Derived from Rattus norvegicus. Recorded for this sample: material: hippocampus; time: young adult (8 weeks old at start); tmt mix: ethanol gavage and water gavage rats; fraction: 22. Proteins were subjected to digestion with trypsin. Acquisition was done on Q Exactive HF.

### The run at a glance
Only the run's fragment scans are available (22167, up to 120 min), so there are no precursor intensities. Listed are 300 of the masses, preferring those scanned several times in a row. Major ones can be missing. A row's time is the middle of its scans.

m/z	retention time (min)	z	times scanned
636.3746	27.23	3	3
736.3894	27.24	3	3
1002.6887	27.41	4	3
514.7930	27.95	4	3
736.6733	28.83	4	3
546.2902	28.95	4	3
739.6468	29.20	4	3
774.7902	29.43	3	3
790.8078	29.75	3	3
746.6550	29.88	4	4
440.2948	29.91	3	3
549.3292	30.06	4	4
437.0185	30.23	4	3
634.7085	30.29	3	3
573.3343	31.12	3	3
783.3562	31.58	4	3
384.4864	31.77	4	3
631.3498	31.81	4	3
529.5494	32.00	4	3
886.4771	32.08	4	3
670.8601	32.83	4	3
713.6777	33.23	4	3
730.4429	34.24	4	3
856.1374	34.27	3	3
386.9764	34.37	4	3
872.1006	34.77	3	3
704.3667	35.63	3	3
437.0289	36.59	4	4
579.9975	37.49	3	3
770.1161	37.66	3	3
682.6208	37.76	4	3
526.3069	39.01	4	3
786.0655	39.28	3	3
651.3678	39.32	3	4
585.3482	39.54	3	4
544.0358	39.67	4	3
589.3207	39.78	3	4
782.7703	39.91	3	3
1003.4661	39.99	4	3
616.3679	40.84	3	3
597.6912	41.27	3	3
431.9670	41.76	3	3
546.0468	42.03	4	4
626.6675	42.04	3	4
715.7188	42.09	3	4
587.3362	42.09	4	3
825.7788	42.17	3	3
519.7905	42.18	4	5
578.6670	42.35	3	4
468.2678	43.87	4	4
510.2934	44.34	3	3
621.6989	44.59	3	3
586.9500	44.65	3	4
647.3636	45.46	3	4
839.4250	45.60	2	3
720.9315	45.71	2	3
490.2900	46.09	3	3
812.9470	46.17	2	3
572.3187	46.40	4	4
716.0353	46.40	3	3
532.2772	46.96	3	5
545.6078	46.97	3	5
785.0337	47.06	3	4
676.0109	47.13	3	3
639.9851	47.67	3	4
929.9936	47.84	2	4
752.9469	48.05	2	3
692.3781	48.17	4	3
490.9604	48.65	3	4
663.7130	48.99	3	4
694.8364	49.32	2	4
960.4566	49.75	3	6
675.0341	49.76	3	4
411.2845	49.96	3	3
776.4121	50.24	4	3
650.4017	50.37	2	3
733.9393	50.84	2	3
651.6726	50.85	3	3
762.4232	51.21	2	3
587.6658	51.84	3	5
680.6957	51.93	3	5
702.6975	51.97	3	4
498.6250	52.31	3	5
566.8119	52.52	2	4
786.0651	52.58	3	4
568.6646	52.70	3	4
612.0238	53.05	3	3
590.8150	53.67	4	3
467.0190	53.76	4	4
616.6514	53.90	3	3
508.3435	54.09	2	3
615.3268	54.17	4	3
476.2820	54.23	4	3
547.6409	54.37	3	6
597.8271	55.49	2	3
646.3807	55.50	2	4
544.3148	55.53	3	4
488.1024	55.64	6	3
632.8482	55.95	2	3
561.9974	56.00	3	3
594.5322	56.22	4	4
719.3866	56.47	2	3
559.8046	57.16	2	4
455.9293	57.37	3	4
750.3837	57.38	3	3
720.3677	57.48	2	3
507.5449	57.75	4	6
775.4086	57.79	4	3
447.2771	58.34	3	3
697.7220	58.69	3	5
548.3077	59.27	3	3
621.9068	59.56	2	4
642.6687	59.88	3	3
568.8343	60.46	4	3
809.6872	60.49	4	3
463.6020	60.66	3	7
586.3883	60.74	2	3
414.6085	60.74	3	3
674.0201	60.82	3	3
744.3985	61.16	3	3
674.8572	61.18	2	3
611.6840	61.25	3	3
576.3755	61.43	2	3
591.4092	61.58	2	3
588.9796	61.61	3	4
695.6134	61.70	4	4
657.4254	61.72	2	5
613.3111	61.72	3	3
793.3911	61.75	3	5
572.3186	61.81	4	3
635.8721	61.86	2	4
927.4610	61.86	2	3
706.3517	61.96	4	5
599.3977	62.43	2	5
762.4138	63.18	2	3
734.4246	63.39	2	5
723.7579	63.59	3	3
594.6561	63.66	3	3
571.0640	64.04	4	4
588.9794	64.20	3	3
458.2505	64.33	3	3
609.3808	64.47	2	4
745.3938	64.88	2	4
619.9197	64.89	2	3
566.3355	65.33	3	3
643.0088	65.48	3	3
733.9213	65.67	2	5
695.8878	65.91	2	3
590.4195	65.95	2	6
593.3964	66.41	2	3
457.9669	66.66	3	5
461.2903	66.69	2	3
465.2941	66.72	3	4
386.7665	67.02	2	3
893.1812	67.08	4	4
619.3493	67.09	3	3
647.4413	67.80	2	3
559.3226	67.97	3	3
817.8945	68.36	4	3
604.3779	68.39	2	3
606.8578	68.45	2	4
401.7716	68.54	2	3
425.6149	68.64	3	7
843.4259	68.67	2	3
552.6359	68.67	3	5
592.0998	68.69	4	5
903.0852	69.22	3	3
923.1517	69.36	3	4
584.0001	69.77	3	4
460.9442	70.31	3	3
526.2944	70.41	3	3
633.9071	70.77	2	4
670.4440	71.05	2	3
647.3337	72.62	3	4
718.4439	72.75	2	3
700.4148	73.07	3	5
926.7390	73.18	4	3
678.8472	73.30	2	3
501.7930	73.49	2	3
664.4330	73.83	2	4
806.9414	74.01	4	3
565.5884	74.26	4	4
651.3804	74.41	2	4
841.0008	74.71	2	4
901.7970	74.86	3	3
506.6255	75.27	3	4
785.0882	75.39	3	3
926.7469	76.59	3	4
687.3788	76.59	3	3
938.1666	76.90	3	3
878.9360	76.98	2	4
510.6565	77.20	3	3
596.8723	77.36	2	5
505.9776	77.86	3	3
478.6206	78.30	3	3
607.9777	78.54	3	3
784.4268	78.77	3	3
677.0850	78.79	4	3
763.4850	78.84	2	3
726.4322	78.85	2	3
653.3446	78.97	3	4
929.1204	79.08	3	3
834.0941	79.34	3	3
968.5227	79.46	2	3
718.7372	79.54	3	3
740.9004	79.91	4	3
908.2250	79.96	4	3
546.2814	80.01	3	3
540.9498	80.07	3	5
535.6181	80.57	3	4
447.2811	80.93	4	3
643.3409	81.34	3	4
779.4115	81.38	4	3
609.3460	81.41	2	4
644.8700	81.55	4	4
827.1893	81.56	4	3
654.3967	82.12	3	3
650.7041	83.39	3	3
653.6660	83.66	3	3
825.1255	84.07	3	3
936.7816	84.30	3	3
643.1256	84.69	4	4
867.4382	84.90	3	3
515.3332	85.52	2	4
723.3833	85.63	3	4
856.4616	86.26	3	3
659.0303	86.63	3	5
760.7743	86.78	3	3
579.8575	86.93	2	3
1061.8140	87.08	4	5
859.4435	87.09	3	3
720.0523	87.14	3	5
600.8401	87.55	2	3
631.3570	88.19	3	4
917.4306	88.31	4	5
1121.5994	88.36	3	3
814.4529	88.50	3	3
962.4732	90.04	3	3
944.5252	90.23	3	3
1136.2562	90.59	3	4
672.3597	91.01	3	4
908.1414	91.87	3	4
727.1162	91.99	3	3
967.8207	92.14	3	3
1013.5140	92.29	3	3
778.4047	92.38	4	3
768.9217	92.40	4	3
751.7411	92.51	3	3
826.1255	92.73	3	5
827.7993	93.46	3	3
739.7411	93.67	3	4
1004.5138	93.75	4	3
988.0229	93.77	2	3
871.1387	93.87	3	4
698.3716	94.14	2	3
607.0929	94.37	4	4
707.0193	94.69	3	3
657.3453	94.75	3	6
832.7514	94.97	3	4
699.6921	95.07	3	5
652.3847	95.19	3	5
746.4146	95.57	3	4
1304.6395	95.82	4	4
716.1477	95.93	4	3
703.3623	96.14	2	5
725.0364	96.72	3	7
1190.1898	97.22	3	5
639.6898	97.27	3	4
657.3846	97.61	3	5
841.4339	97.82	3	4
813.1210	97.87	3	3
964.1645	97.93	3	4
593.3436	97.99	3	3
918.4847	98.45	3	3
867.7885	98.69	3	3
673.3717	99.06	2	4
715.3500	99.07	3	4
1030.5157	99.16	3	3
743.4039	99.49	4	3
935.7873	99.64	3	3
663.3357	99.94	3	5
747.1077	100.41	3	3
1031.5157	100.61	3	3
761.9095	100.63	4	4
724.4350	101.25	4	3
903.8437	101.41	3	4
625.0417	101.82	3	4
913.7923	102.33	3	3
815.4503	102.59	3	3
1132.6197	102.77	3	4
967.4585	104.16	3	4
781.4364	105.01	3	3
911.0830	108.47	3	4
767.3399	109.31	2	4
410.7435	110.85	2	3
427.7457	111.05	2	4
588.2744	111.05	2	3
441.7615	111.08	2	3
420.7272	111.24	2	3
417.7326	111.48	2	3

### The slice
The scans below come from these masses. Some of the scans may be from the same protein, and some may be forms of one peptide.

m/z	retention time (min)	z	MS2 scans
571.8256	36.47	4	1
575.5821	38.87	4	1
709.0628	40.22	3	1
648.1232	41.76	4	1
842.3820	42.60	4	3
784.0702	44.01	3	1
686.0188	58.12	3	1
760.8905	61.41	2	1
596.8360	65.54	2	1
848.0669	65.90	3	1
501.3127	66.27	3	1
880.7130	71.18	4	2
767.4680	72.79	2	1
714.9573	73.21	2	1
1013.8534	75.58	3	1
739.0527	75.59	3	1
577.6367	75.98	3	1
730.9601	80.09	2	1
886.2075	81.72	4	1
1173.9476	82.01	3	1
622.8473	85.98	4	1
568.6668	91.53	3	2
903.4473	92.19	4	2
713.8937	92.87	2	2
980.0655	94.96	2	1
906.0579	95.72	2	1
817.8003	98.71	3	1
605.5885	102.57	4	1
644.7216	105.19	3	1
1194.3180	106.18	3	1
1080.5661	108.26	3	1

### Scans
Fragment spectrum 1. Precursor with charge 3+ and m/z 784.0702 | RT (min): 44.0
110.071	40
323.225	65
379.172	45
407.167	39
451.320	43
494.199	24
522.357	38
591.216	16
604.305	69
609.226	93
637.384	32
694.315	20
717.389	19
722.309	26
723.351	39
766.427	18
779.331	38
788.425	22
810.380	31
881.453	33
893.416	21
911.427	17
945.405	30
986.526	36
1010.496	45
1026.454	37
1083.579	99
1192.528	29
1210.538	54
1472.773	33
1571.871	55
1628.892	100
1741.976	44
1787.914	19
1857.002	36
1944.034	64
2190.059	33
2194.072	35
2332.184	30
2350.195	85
Suggested sequence: [+304.2071]-Q[-17.0265]ASHSDLGPSPPTALPSSASR (confidence 0.35); or anything else (confidence 0.65)
From: Cortactin-binding protein 2 (Cttnbp2, Q2IBD4), if the peptide is right
Assignments:
604.305,y6
717.389,y7
788.425,y8
986.526,y10
1083.579,y11
2350.195,parent
110.071,imm(H)

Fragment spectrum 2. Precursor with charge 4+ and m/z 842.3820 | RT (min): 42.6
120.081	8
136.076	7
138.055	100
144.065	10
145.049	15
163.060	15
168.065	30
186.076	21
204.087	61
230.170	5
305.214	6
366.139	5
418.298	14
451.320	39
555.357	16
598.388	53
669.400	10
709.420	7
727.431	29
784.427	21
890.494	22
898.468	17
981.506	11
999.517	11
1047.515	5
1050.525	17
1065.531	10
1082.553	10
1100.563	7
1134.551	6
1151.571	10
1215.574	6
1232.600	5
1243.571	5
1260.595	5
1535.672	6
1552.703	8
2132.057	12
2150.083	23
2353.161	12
Suggested sequence: [+304.2071]-LHNDN[+1216.4229]TTC[+57.0215]YEFK[+304.2071] (confidence 0.90)
From: Prolow-density lipoprotein receptor-related protein 1 (Lrp1, G3V928)
Assignments:
451.320,y1
598.388,y2
727.431,y3
890.494,y4
1050.525,y5
1151.571,y6
418.298,b1
555.357,b2
669.400,b3
784.427,b4
898.468,b5
999.517,b6
1100.563,b7
1260.595,b8
1552.703,b10
709.420,y3-H2O
1134.551,y6-NH3
981.506,b6-H2O
1082.553,b7-H2O
1243.571,b8-NH3
1535.672,b10-NH3
1232.600,a8
138.055,HexNAc fragment oxonium
144.065,HexNAc fragment oxonium
168.065,HexNAc-2H2O oxonium
186.076,HexNAc-H2O oxonium
204.087,HexNAc oxonium
366.139,HexHexNAc oxonium
2150.083,Y0
2353.161,Y1
120.081,imm(F)
136.076,imm(Y)
305.214,tag ion

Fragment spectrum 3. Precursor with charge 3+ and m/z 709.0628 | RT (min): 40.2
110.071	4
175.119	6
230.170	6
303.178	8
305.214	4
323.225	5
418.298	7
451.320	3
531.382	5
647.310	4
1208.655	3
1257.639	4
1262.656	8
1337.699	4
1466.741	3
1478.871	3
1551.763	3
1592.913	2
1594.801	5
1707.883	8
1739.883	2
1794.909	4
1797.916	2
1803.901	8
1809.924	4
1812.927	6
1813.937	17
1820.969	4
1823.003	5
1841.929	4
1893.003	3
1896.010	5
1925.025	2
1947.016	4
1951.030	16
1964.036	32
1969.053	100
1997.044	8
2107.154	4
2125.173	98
Suggested sequence: [+304.2071]-LIQEEK[+304.2071]ENTEQR (confidence 0.99)
From: PTPRF interacting protein alpha 1 (Ppfia1, A0A0G2K3L9)
Assignments:
175.119,y1
303.178,y2
647.310,y5
1208.655,y7
1337.699,y8
1466.741,y9
1594.801,y10
1707.883,y11
418.298,b1
531.382,b2
1478.871,b7
1592.913,b8
1823.003,b10
2125.173,parent
305.214,tag ion

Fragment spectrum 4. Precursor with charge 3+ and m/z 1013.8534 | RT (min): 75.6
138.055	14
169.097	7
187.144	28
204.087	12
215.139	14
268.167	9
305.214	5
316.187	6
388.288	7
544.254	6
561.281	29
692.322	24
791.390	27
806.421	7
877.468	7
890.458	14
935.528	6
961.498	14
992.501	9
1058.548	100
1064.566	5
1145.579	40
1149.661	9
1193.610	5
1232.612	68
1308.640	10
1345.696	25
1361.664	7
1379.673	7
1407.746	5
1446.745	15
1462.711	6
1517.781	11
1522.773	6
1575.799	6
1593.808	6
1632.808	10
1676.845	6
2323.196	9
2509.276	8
Suggested sequence: TITSQWK[+304.2071]EEDATLSSPAVVMPTMGR (confidence 0.99)
From: Methylmalonate-semialdehyde/malonate-semialdehyde dehydrogenase [acylating], mitochondrial (Aldh6a1, Q02253)
Assignments:
561.281,y5
692.322,y6
791.390,y7
890.458,y8
961.498,y9
1058.548,y10
1145.579,y11
1232.612,y12
1345.696,y13
1446.745,y14
1517.781,y15
1632.808,y16
2323.196,y19
2509.276,y20
215.139,b2
316.187,b3
1149.661,b7
1407.746,b9
1522.773,b10
1593.808,b11
544.254,y5-NH3
1575.799,b11-H2O
1676.845,b12-H2O
187.144,a2
169.097,int PA
268.167,int PAV
806.421,int K[+304.2071]EED
877.468,int WK[+304.2071]EE
305.214,tag ion

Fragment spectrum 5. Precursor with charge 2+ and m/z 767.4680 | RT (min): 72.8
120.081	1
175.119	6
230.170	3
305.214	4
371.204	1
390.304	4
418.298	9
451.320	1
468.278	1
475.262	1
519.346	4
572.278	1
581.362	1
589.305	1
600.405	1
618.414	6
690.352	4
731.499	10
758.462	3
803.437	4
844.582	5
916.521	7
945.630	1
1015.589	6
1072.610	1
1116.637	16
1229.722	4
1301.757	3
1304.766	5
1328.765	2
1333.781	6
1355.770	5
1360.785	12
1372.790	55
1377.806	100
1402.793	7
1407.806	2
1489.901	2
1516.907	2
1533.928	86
Suggested sequence: [+304.2071]-LTVLITNSNVR (confidence 0.99)
From: Galactokinase (Galk1, A0A8I6ARU6)
Assignments:
175.119,y1
475.262,y4
589.305,y5
690.352,y6
803.437,y7
916.521,y8
1015.589,y9
1116.637,y10
418.298,b1
519.346,b2
618.414,b3
731.499,b4
844.582,b5
945.630,b6
371.204,y3-NH3
572.278,y5-NH3
600.405,b3-H2O
390.304,a1
758.462,parent-H2O^2+
1533.928,parent
305.214,tag ion

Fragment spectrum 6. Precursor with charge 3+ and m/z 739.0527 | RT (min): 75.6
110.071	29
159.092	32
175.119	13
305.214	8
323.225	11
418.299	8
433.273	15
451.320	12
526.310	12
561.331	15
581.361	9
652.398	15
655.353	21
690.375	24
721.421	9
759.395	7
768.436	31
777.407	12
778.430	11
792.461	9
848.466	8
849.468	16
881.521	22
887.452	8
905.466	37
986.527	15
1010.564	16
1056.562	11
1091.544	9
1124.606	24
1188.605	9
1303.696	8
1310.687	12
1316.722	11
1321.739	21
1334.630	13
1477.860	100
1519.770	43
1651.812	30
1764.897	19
Suggested sequence: [+304.2071]-QQESQWNELLETLHR (confidence 0.99)
From: DENN domain containing 1A (Dennd1a, A0ABK0LPF5)
Assignments:
175.119,y1
526.310,y4
655.353,y5
768.436,y6
881.521,y7
1010.564,y8
1124.606,y9
1310.687,y10
433.273,b1
561.331,b2
690.375,b3
777.407,b4
905.466,b5
1091.544,b6
1334.630,b8
759.395,b4-H2O
887.452,b5-H2O
110.071,imm(H)
159.092,imm(W)
305.214,tag ion

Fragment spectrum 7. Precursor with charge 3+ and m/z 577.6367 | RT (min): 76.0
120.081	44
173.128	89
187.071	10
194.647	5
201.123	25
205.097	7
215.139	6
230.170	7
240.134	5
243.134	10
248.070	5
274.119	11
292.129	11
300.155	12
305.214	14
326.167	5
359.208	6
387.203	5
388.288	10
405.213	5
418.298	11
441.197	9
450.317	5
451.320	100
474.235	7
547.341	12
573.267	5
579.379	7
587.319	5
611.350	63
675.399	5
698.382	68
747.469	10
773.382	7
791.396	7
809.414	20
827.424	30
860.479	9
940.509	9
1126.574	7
Suggested sequence: SLFGSIGEIESC[+57.0215]K[+304.2071] (confidence 0.99)
From: ELAV-like protein 4 (Elavl4, O09032) (or a close relative)
Assignments:
451.320,y1
611.350,y2
698.382,y3
827.424,y4
940.509,y5
1126.574,y7
201.123,b2
405.213,b4
791.396,b8
809.414,y4-H2O
387.203,b4-H2O
474.235,b5-H2O
587.319,b6-H2O
773.382,b8-H2O
173.128,a2
187.071,int GE
205.097,int FG
215.139,int EI-CO
243.134,int EI
248.070,int SC[+57.0215]
274.119,int FGS-H2O
292.129,int FGS
300.155,int IGE
120.081,imm(F)
305.214,tag ion

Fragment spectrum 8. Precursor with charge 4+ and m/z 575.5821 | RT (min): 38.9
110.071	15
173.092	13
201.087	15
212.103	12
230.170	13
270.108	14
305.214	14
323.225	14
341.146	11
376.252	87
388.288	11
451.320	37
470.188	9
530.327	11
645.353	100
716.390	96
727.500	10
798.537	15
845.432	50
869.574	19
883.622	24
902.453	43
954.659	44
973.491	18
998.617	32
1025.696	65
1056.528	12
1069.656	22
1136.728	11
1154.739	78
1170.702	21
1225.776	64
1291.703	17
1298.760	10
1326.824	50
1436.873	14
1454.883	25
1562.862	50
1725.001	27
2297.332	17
Suggested sequence: [+304.2071]-APGDAEGATAEAAK[+304.2071]K[+304.2071] (confidence 0.99)
From: Cortactin-binding protein 2 (Cttnbp2, Q2IBD4)
Assignments:
451.320,y1
883.622,y2
954.659,y3
1025.696,y4
1154.739,y5
1225.776,y6
1326.824,y7
1454.883,y9
376.252,b1
530.327,b3
645.353,b4
716.390,b5
845.432,b6
902.453,b7
973.491,b8
1136.728,y5-H2O
1436.873,y9-H2O
1056.528,b9-H2O
173.092,int AT
201.087,int AE
270.108,int PGD
341.146,int PGDA
470.188,int PGDAE
305.214,tag ion

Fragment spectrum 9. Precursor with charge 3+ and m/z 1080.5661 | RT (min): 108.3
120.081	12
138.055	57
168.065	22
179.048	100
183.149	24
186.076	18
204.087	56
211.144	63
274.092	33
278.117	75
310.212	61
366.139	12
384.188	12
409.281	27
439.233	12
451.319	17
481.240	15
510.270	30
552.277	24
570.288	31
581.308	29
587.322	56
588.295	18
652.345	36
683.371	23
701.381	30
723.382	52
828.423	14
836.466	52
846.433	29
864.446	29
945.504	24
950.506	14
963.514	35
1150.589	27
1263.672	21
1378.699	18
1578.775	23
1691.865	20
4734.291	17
Suggested sequence: no reliable match

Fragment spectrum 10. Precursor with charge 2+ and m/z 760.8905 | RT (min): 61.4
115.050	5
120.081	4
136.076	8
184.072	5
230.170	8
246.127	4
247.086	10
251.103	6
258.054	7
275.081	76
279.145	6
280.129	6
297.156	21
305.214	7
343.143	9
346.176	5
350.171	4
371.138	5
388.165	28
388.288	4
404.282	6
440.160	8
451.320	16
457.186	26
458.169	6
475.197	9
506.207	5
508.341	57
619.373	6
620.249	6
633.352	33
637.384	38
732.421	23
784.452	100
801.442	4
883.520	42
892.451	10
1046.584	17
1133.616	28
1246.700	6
Suggested sequence: NC[+57.0215]ISYVFEGK[+304.2071] (confidence 0.99)
From: SET binding factor 1 (Sbf1, M0RAP5)
Assignments:
451.320,y1
508.341,y2
637.384,y3
784.452,y4
883.520,y5
1046.584,y6
1133.616,y7
1246.700,y8
275.081,b2
388.165,b3
475.197,b4
619.373,y3-H2O
258.054,b2-NH3
371.138,b3-NH3
457.186,b4-H2O
458.169,b4-NH3
620.249,b5-H2O
247.086,a2
251.103,int SY
350.171,int SYV
120.081,imm(F)
136.076,imm(Y)
305.214,tag ion

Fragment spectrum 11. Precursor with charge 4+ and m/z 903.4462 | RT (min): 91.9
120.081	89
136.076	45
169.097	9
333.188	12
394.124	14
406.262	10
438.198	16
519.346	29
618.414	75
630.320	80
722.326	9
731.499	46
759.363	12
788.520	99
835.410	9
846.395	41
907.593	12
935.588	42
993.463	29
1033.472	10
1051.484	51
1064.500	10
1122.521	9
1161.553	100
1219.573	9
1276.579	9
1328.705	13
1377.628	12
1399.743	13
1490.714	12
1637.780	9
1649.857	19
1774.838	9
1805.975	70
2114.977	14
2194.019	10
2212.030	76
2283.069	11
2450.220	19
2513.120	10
Suggested sequence: [+304.2071]-TLVLGFYDDAPPQDHFLTDPAFSEPAEGTR (confidence 0.99)
From: Solute carrier family 12 member 9 (Slc12a9, Q66HR0)
Assignments:
333.188,y3
630.320,y6
759.363,y7
846.395,y8
993.463,y9
1064.500,y10
1161.553,y11
1276.579,y12
1377.628,y13
1490.714,y14
1637.780,y15
1774.838,y16
2114.977,y19
2212.030,y20
2283.069,y21
2513.120,y23
406.262,b1
519.346,b2
618.414,b3
731.499,b4
788.520,b5
935.588,b6
1328.705,b9
1399.743,b10
2450.220,b19
2194.019,y20-H2O
907.593,a6
169.097,int AP
394.124,int YDD
438.198,int PPQD
722.326,int PPQDHF
120.081,imm(F)
136.076,imm(Y)

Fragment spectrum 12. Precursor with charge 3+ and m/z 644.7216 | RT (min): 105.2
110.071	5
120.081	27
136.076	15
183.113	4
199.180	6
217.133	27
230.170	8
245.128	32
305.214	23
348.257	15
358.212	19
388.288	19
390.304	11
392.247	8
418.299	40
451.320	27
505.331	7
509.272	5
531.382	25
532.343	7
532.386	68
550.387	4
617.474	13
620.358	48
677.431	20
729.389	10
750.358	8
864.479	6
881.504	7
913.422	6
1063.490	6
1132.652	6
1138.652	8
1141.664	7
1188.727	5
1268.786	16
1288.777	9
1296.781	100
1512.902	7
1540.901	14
Suggested sequence: [+304.2071]-SLDPFK[+304.2071]PFIIF (confidence 0.95)
From: Prolow-density lipoprotein receptor-related protein 1 (Lrp1, G3V928)
Assignments:
392.247,b1
505.331,b2
620.358,b3
864.479,b5
1296.781,b6
1540.901,b8
1268.786,a6
1512.902,a8
358.212,int PFI
677.431,int PFK[+304.2071]
120.081,imm(F)
305.214,tag ion

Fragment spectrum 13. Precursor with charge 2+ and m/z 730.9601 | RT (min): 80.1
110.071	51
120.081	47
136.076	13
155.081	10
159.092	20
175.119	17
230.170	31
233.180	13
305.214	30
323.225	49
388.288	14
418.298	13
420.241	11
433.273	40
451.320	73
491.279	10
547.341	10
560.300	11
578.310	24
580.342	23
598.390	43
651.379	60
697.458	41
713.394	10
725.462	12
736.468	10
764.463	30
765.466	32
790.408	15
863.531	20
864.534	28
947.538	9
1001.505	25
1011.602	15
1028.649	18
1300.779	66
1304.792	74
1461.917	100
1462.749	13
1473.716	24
Suggested sequence: [+304.2071]-QFAIVFK[+304.2071] (confidence 0.99)
From: Nuclear factor NF-kappa-B p105 subunit (Nfkb1, Q63369)
Assignments:
451.320,y1
598.390,y2
697.458,y3
1028.649,y6
433.273,b1
580.342,b2
651.379,b3
764.463,b4
863.531,b5
736.468,a4
120.081,imm(F)
305.214,tag ion

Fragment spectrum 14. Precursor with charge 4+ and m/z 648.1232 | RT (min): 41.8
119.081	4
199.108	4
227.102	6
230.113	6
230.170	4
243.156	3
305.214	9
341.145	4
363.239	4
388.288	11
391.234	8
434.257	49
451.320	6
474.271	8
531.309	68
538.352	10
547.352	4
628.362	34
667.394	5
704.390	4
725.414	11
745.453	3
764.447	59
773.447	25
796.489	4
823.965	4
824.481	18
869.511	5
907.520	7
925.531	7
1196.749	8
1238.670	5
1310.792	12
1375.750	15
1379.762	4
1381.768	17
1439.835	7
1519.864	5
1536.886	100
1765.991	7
Suggested sequence: [+304.2071]-EPPPVTQPENK[+304.2071]PESK[+304.2071] (confidence 0.99)
From: BAG family molecular chaperone regulator 3 (Bag3, A6IA08)
Assignments:
451.320,y1
538.352,y2
667.394,y3
764.447,y4
1196.749,y5
1310.792,y6
1439.835,y7
1536.886,y8
1765.991,y10
434.257,b1
531.309,b2
628.362,b3
725.414,b4
824.481,b5
925.531,b6
1519.864,y8-NH3
823.965,y9-H2O^2+
907.520,b6-H2O
796.489,a5
199.108,int PE-CO
227.102,int PE
230.113,int TQ
341.145,int PEN
391.234,int PPPV
547.352,int NK[+304.2071]
773.447,int PENK[+304.2071]
305.214,tag ion

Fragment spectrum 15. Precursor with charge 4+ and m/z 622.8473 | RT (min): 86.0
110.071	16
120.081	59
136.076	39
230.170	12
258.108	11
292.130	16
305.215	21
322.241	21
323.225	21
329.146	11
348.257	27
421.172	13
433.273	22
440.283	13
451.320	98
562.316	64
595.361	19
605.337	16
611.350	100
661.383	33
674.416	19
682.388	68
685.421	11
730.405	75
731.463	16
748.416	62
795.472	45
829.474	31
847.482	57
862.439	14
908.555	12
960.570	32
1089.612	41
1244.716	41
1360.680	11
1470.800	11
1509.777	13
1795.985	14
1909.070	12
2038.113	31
Suggested sequence: [+304.2071]-QEVSVIEYQEAILAC[+57.0215]K[+304.2071] (confidence 0.99)
From: Junctional adhesion molecule B (Jam2, Q3MHC0)
Assignments:
451.320,y1
611.350,y2
682.388,y3
795.472,y4
908.555,y5
433.273,b1
562.316,b2
661.383,b3
748.416,b4
847.482,b5
960.570,b6
1089.612,b7
1509.777,b10
730.405,b4-H2O
829.474,b5-H2O
258.108,int QE
292.130,int YQ
329.146,int QEA
421.172,int EYQ
136.076,imm(Y)
305.215,tag ion

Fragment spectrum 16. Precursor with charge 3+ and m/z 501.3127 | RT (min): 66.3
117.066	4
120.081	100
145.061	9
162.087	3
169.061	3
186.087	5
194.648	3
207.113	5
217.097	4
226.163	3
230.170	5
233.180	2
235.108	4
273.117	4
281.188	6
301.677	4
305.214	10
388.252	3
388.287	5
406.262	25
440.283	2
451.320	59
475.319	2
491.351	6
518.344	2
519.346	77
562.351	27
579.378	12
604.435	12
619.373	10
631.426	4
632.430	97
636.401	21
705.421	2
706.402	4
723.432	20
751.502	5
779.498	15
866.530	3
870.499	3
Suggested sequence: [+304.2071]-TLLFSGQK[+304.2071] (confidence 0.99)
From: Prolow-density lipoprotein receptor-related protein 1 (Lrp1, G3V928)
Assignments:
451.320,y1
226.163,y1^2+
579.378,y2
636.401,y3
723.432,y4
870.499,y5
406.262,b1
519.346,b2
632.430,b3
779.498,b4
866.530,b5
562.351,y2-NH3
619.373,y3-NH3
705.421,y4-H2O
706.402,y4-NH3
491.351,a2
604.435,a3
751.502,a4
117.066,int SG-CO
145.061,int SG
186.087,int GQ
207.113,int FS-CO
217.097,int FS-H2O
235.108,int FS
273.117,int SGQ
120.081,imm(F)
305.214,tag ion

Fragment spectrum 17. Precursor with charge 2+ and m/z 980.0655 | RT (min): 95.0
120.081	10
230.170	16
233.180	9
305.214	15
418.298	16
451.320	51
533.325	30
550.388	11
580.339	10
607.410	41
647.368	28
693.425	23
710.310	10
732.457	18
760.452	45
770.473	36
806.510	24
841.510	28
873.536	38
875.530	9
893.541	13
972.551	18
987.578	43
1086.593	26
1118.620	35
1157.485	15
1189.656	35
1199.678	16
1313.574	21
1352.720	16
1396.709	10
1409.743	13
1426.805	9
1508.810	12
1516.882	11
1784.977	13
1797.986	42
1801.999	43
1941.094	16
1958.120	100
Suggested sequence: [+304.2071]-LDNLLNMAYGVK[+304.2071] (confidence 0.99)
From: ELAV-like protein 4 (Elavl4, O09032) (or a close relative)
Assignments:
451.320,y1
550.388,y2
607.410,y3
770.473,y4
841.510,y5
972.551,y6
1086.593,y7
1199.678,y8
1426.805,y10
418.298,b1
533.325,b2
647.368,b3
760.452,b4
873.536,b5
987.578,b6
1118.620,b7
1189.656,b8
1352.720,b9
1409.743,b10
1508.810,b11
732.457,a4
305.214,tag ion
Another precursor seems to contribute: [+304.2071]-QFLISMENEQVGVFANDSDFEGR [z=3] - b2 580.339, b3 693.425, y6 710.310, b4 806.510, b5 893.541, y10 1157.485, y12 1313.574, b9 1396.709

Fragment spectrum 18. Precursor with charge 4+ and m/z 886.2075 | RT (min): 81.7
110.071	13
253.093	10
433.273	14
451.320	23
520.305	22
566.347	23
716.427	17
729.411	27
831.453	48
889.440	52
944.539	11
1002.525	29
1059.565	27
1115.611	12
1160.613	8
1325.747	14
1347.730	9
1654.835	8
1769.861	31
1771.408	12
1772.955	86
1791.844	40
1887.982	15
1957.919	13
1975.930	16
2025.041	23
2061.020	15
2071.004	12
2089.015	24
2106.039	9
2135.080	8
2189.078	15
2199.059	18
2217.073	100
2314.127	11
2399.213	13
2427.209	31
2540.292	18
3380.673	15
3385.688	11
Suggested sequence: [+304.2071]-QSPVDIDTGTAQHDPSLQPLLIC[+57.0215]YDK[+304.2071], carrying a sodium ion in place of a proton (+21.982 Da) at an undetermined site (confidence 0.90)
From: Carbonic anhydrase 2 (Ca2, P27139)
Assignments:
451.320,y1
566.347,y2
729.411,y3
889.440,y4
1002.525,y5
1115.611,y6
1325.747,y8
1887.982,y13
2025.041,y14
433.273,b1
520.305,b2
716.427,b4
831.453,b5
944.539,b6
1059.565,b7
1160.613,b8
1654.835,b13
1791.844,b14
1975.930,b16
2089.015,b17
2217.073,b18
2314.127,b19
2427.209,b20
2540.292,b21
2135.080,y15-H2O
1957.919,b16-H2O
2071.004,b17-H2O
2199.059,b18-H2O
2061.020,a17
2189.078,a18
2399.213,a20
1771.408,parent^2+
110.071,imm(H)

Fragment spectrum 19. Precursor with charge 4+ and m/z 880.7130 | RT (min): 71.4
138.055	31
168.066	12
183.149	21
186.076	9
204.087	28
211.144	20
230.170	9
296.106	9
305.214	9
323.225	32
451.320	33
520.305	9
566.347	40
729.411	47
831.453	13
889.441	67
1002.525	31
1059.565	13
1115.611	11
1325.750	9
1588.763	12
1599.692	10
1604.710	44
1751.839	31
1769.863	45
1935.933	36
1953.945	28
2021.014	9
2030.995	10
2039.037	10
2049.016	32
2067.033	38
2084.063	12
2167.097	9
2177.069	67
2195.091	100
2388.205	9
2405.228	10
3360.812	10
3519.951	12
Against scan 18, this peptide measures about 21.98 Da lighter. Recurring here: scan 18's b7, y1, y2, y3, y4, y5, y6 and y8. Moved by the same mass: that scan's b14 to 1769.863, b16 to 1953.945, b17 to 2067.033, b18 to 2195.091, b20 to 2405.228.
Suggested sequence: [+304.2071]-QSPVDIDTGTAQHDPSLQPLLIC[+57.0215]YDK[+304.2071] (confidence 0.99)
From: Carbonic anhydrase 2 (Ca2, P27139)
Assignments:
451.320,y1
566.347,y2
729.411,y3
889.441,y4
1002.525,y5
1115.611,y6
1325.750,y8
520.305,b2
831.453,b5
1059.565,b7
1769.863,b14
1953.945,b16
2067.033,b17
2195.091,b18
2405.228,b20
1751.839,b14-H2O
1935.933,b16-H2O
2049.016,b17-H2O
2177.069,b18-H2O
2388.205,b20-NH3
2039.037,a17
2167.097,a18
183.149,int PL-CO
211.144,int PL
305.214,tag ion

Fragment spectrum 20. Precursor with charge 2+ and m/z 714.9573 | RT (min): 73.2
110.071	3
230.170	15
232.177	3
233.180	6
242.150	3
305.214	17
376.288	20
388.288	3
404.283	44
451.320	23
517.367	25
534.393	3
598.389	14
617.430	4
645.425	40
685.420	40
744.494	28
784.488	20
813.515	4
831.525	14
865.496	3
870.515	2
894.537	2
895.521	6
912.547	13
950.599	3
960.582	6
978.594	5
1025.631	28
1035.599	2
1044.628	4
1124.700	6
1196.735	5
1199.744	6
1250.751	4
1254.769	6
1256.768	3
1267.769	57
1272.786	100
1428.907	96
Suggested sequence: [+304.2071]-VLQVSFK[+304.2071] (confidence 0.99)
From: ELAV-like protein 4 (Elavl4, O09032) (or a close relative)
Assignments:
451.320,y1
598.389,y2
685.420,y3
784.488,y4
912.547,y5
1025.631,y6
404.283,b1
517.367,b2
645.425,b3
744.494,b4
831.525,b5
978.594,b6
894.537,y5-H2O
895.521,y5-NH3
813.515,b5-H2O
960.582,b6-H2O
376.288,a1
617.430,a3
950.599,a6
1428.907,parent
242.150,int LQ
305.214,tag ion

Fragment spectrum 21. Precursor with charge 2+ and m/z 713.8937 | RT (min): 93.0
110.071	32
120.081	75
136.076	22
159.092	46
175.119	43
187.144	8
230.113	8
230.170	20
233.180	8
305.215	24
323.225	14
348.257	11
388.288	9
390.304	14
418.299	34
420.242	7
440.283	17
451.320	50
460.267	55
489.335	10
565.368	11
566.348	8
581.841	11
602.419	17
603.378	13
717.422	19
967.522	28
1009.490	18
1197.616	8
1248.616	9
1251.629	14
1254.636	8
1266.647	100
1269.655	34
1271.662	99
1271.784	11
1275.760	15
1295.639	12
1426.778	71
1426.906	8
Suggested sequence: [+304.2071]-IFWTDWVR (confidence 0.90)
From: Prolow-density lipoprotein receptor-related protein 1 (Lrp1, G3V928)
Assignments:
175.119,y1
460.267,y3
1009.490,y7
418.299,b1
565.368,b2
967.522,b5
390.304,a1
1426.778,parent
120.081,imm(F)
159.092,imm(W)
305.215,tag ion

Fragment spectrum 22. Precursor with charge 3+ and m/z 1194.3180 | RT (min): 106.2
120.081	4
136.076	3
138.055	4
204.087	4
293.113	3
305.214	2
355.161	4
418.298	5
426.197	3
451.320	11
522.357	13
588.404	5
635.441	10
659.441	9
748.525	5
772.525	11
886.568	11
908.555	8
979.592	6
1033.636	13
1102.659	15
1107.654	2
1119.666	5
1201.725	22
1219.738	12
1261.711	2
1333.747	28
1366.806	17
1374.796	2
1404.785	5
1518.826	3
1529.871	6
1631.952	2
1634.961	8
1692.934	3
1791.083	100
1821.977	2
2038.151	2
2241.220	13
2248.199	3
Suggested sequence: [+304.2071]-LGLALNFSVFYYEIQNAPEQAC[+57.0215]LLAK[+304.2071] (confidence 0.99)
From: 14-3-3 protein eta (Ywhah, P68511)
Assignments:
451.320,y1
522.357,y2
635.441,y3
748.525,y4
908.555,y5
979.592,y6
1107.654,y7
1333.747,y9
1404.785,y10
1518.826,y11
418.298,b1
588.404,b3
659.441,b4
772.525,b5
886.568,b6
1033.636,b7
1219.738,b9
1366.806,b10
1529.871,b11
1692.934,b12
1821.977,b13
2248.199,b17
1102.659,b8-H2O
1201.725,b9-H2O
293.113,int YE
355.161,int PEQ
426.197,int APEQ
120.081,imm(F)
136.076,imm(Y)
305.214,tag ion

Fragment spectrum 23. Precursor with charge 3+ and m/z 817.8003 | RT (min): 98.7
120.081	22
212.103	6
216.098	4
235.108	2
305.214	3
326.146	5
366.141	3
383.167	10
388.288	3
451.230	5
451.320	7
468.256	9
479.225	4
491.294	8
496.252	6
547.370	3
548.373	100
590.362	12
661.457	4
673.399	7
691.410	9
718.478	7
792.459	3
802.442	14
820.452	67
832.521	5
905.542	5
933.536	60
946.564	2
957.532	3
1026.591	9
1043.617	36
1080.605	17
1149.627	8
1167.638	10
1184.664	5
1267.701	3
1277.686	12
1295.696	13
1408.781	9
Suggested sequence: [+304.2071]-WVTEIFSQIPNNGLPK[+304.2071] (confidence 0.99)
From: Nardilysin (Nrdc, P47245)
Assignments:
451.320,y1
548.373,y2
661.457,y3
718.478,y4
832.521,y5
946.564,y6
1043.617,y7
491.294,b1
590.362,b2
691.410,b3
820.452,b4
933.536,b5
1080.605,b6
1167.638,b7
1295.696,b8
1408.781,b9
1026.591,y7-NH3
673.399,b3-H2O
802.442,b4-H2O
1149.627,b7-H2O
1277.686,b8-H2O
792.459,a4
905.542,a5
1267.701,a8
212.103,int PN
216.098,int SQ
235.108,int FS
326.146,int PNN
383.167,int PNNG
496.252,int PNNGL
120.081,imm(F)
305.214,tag ion

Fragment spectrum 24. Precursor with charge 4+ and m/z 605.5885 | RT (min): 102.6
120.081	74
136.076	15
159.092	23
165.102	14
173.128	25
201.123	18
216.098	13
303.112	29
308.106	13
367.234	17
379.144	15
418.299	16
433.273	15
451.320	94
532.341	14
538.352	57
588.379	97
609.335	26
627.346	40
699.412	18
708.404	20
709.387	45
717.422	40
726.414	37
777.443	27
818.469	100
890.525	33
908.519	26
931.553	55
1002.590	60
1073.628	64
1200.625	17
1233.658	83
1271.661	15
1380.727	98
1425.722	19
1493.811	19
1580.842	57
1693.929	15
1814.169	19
Suggested sequence: QLGITNVLSLFC[+57.0215]AALTEHK[+304.2071] (confidence 0.99)
From: SET binding factor 1 (Sbf1, M0RAP5)
Assignments:
451.320,y1
588.379,y2
717.422,y3
818.469,y4
931.553,y5
1002.590,y6
1073.628,y7
1233.658,y8
1380.727,y9
1493.811,y10
1580.842,y11
1693.929,y12
627.346,b6
726.414,b7
699.412,y3-H2O
609.335,b6-H2O
708.404,b7-H2O
709.387,b7-NH3
908.519,b9-H2O
173.128,int LS-CO
201.123,int LS
216.098,int TN
303.112,int C[+57.0215]AA
308.106,int FC[+57.0215]
379.144,int FC[+57.0215]A
120.081,imm(F)

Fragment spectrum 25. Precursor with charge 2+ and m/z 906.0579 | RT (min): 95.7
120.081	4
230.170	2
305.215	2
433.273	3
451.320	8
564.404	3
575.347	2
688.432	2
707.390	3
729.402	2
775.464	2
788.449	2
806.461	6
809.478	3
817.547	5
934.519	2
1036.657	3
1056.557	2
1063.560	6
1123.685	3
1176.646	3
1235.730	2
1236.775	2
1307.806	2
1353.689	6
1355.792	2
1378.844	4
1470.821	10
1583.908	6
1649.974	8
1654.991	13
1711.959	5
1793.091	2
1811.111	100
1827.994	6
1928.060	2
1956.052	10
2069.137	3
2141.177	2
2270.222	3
Suggested sequence: [+304.2071]-QAALSPALLSGLLPR (confidence 0.90)
From: DENN domain containing 1A (Dennd1a, A0ABK0LPF5)
Assignments:
1036.657,y10
1123.685,y11
1236.775,y12
1307.806,y13
1378.844,y14
433.273,b1
575.347,b3
688.432,b4
775.464,b5
1811.111,parent
305.215,tag ion

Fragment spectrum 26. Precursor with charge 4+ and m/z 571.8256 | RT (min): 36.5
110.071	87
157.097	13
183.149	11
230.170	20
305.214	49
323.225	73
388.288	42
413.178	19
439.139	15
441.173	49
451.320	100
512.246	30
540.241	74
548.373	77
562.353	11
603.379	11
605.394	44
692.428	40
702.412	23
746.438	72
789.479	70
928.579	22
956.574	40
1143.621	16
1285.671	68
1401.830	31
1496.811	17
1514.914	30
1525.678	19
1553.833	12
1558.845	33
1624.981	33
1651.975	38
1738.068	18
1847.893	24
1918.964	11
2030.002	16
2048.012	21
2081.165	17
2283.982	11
Suggested sequence: no peptide assigned

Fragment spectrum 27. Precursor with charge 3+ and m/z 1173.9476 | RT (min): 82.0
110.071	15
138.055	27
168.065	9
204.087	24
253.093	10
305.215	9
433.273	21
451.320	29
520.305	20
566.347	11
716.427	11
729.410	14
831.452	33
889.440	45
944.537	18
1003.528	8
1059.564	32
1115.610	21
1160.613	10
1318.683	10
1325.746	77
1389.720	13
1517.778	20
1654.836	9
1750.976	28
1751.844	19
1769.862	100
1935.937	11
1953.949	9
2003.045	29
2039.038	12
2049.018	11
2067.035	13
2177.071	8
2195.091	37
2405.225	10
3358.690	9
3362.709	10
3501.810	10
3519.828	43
Same neutral mass as scan 19, in a different charge state, but 11 min later. Recurring here: that scan's b18, b20, y1, y2, y3, y4, y6 and y8.
Suggested sequence: [+304.2071]-QSPVDIDTGTAQHDPSLQPLLIC[+57.0215]YDK[+304.2071] (confidence 0.99)
From: Carbonic anhydrase 2 (Ca2, P27139)
Assignments:
451.320,y1
566.347,y2
729.410,y3
889.440,y4
1115.610,y6
1325.746,y8
1750.976,y12
2003.045,y14
433.273,b1
520.305,b2
716.427,b4
831.452,b5
944.537,b6
1059.564,b7
1160.613,b8
1318.683,b10
1389.720,b11
1517.778,b12
1654.836,b13
1769.862,b14
1953.949,b16
2067.035,b17
2195.091,b18
2405.225,b20
1751.844,b14-H2O
1935.937,b16-H2O
2049.018,b17-H2O
2177.071,b18-H2O
2039.038,a17
3519.828,parent
253.093,int HD
110.071,imm(H)
305.215,tag ion

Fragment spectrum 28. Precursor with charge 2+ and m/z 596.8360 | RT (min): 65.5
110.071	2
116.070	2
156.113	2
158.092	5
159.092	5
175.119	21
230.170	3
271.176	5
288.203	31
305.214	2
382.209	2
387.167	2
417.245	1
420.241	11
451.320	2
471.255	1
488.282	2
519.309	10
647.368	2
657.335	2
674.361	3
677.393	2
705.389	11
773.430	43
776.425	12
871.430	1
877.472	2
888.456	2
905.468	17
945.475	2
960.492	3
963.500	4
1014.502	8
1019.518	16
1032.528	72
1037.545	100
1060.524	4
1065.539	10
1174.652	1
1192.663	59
Suggested sequence: [+304.2071]-DVWAELR (confidence 0.99)
From: Carnitine O-palmitoyltransferase 2, mitochondrial (Cpt2, P18886)
Assignments:
175.119,y1
288.203,y2
417.245,y3
488.282,y4
674.361,y5
773.430,y6
420.241,b1
519.309,b2
705.389,b3
776.425,b4
905.468,b5
158.092,y1-NH3
271.176,y2-NH3
471.255,y4-NH3
657.335,y5-NH3
677.393,a3
877.472,a5
1192.663,parent
387.167,int WAE
159.092,imm(W)
305.214,tag ion

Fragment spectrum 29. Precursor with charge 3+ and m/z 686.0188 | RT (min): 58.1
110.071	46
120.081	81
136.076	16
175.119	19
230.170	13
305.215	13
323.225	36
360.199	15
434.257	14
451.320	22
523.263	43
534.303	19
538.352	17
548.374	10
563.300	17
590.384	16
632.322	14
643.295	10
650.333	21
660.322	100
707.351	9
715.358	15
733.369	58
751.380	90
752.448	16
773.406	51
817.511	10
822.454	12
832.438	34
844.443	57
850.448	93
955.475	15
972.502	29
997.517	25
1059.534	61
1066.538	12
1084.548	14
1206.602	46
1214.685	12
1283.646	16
Suggested sequence: [+304.2071]-EESTVFSQAIHYANR (confidence 0.99)
From: SET binding factor 1 (Sbf1, M0RAP5)
Assignments:
175.119,y1
360.199,y3
523.263,y4
660.322,y5
773.406,y6
844.443,y7
972.502,y8
1059.534,y9
1206.602,y10
434.257,b1
563.300,b2
650.333,b3
751.380,b4
850.448,b5
997.517,b6
1084.548,b7
1283.646,b9
643.295,y5-NH3
955.475,y8-NH3
632.322,b3-H2O
733.369,b4-H2O
832.438,b5-H2O
1066.538,b7-H2O
822.454,a5
110.071,imm(H)
120.081,imm(F)
136.076,imm(Y)
305.215,tag ion

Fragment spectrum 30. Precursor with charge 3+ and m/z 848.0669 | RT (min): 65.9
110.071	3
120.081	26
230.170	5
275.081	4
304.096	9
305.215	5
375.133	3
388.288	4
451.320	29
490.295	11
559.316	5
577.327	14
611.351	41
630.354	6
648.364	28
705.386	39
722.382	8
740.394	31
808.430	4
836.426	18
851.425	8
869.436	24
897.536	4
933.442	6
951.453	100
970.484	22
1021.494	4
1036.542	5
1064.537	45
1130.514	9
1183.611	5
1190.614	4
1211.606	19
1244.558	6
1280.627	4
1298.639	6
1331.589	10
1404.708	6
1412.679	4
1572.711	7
Suggested sequence: [+304.2071]-GQSAGMDLFSNC[+57.0215]TEEC[+57.0215]K[+304.2071] (confidence 0.99)
From: Protocadherin 10 (Pcdh10, D3ZRX7)
Assignments:
451.320,y1
611.351,y2
740.394,y3
869.436,y4
970.484,y5
1130.514,y6
1244.558,y7
1331.589,y8
490.295,b2
577.327,b3
648.364,b4
705.386,b5
836.426,b6
951.453,b7
1064.537,b8
1211.606,b9
1298.639,b10
1412.679,b11
1572.711,b12
722.382,y3-H2O
851.425,y4-H2O
559.316,b3-H2O
630.354,b4-H2O
933.442,b7-H2O
1280.627,b10-H2O
808.430,a6
1036.542,a8
1183.611,a9
275.081,int NC[+57.0215]
304.096,int GMD
375.133,int AGMD
120.081,imm(F)
305.215,tag ion

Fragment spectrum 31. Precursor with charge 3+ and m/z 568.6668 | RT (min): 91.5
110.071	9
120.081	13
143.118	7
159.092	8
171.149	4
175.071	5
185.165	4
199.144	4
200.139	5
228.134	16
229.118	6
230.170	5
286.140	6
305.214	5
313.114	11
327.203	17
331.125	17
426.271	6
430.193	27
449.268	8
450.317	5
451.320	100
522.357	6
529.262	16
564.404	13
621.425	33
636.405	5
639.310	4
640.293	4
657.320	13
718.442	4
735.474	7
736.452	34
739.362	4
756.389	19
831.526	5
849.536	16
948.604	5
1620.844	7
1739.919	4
Suggested sequence: DSQVVQVVLDGLK[+304.2071] (confidence 0.99)
From: Importin subunit alpha (Kpna3, Q56R18)
Assignments:
451.320,y1
564.404,y2
621.425,y3
736.452,y4
849.536,y5
948.604,y6
331.125,b3
430.193,b4
529.262,b5
657.320,b6
756.389,b7
718.442,y4-H2O
831.526,y5-H2O
313.114,b3-H2O
639.310,b6-H2O
640.293,b6-NH3
739.362,b7-NH3
175.071,a2
171.149,int VV-CO
199.144,int VV
200.139,int QV-CO
228.134,int QV
229.118,int LD
286.140,int LDG
327.203,int QVV
426.271,int VVQV
305.214,tag ion

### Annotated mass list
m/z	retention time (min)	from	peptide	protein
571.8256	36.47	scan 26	unknown	-
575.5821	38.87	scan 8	[+304.2071]-APGDAEGATAEAAK[+304.2071]K[+304.2071]	Cttnbp2
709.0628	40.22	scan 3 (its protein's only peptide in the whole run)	[+304.2071]-LIQEEK[+304.2071]ENTEQR	Ppfia1 (rests on one peptide)
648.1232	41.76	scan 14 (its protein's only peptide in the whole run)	[+304.2071]-EPPPVTQPENK[+304.2071]PESK[+304.2071]	Bag3 (rests on one peptide)
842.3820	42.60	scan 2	[+304.2071]-LHNDN[+1216.4229]TTC[+57.0215]YEFK[+304.2071]	Lrp1
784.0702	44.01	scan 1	[+304.2071]-Q[-17.0265]ASHSDLGPSPPTALPSSASR (only a guess)	Cttnbp2, if the peptide is right
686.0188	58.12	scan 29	[+304.2071]-EESTVFSQAIHYANR	Sbf1
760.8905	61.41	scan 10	NC[+57.0215]ISYVFEGK[+304.2071]	Sbf1
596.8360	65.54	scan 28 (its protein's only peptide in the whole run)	[+304.2071]-DVWAELR	Cpt2 (rests on one peptide)
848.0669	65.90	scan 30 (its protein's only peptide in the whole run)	[+304.2071]-GQSAGMDLFSNC[+57.0215]TEEC[+57.0215]K[+304.2071]	Pcdh10 (rests on one peptide)
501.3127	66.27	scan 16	[+304.2071]-TLLFSGQK[+304.2071]	Lrp1
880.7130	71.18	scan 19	[+304.2071]-QSPVDIDTGTAQHDPSLQPLLIC[+57.0215]YDK[+304.2071]	Ca2
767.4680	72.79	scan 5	[+304.2071]-LTVLITNSNVR	Galk1
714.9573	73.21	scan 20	[+304.2071]-VLQVSFK[+304.2071]	Elavl4 (or a close relative)
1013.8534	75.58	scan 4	TITSQWK[+304.2071]EEDATLSSPAVVMPTMGR	Aldh6a1
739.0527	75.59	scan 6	[+304.2071]-QQESQWNELLETLHR	Dennd1a
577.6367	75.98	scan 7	SLFGSIGEIESC[+57.0215]K[+304.2071]	Elavl4 (or a close relative)
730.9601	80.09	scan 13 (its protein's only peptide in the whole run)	[+304.2071]-QFAIVFK[+304.2071]	Nfkb1 (rests on one peptide)
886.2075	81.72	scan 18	[+304.2071]-QSPVDIDTGTAQHDPSLQPLLIC[+57.0215]YDK[+304.2071] with a sodium ion in place of a proton (+21.982 Da); the site is not settled	Ca2
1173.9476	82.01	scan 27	[+304.2071]-QSPVDIDTGTAQHDPSLQPLLIC[+57.0215]YDK[+304.2071]	Ca2
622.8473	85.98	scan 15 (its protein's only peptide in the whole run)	[+304.2071]-QEVSVIEYQEAILAC[+57.0215]K[+304.2071]	Jam2 (rests on one peptide)
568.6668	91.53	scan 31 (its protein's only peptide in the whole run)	DSQVVQVVLDGLK[+304.2071]	Kpna3 (rests on one peptide)
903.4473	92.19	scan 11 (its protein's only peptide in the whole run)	[+304.2071]-TLVLGFYDDAPPQDHFLTDPAFSEPAEGTR	Slc12a9 (rests on one peptide)
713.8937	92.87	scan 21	[+304.2071]-IFWTDWVR	Lrp1
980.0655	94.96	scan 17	[+304.2071]-LDNLLNMAYGVK[+304.2071]	Elavl4 (or a close relative)
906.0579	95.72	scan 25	[+304.2071]-QAALSPALLSGLLPR	Dennd1a
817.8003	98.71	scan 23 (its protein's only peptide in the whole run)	[+304.2071]-WVTEIFSQIPNNGLPK[+304.2071]	Nrdc (rests on one peptide)
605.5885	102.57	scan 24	QLGITNVLSLFC[+57.0215]AALTEHK[+304.2071]	Sbf1
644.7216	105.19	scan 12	[+304.2071]-SLDPFK[+304.2071]PFIIF	Lrp1
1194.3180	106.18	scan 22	[+304.2071]-LGLALNFSVFYYEIQNAPEQAC[+57.0215]LLAK[+304.2071]	Ywhah
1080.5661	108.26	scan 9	unknown	-

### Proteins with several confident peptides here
- Scans 2, 12, 16 and 21: 4 peptides of Prolow-density lipoprotein receptor-related protein 1 (Lrp1, G3V928). These scans cover residues 1264-1274, 1572-1583, 1736-1743 and 2433-2440 of its 4545 residues.
- Scans 6 and 25: 2 peptides of DENN domain containing 1A (Dennd1a, A0ABK0LPF5). These scans cover residues 175-189 and 841-855 of its 1117 residues.
- Scans 7, 17 and 20: 3 peptides of ELAV-like protein 4 (Elavl4, O09032). These scans cover residues 69-81, 251-262 and 372-378 of its 385 residues. Each could also come from a close relative.
- Scans 10, 24 and 29: 3 peptides of SET binding factor 1 (Sbf1, M0RAP5). These scans cover residues 217-235, 568-577 and 749-763 of its 1893 residues.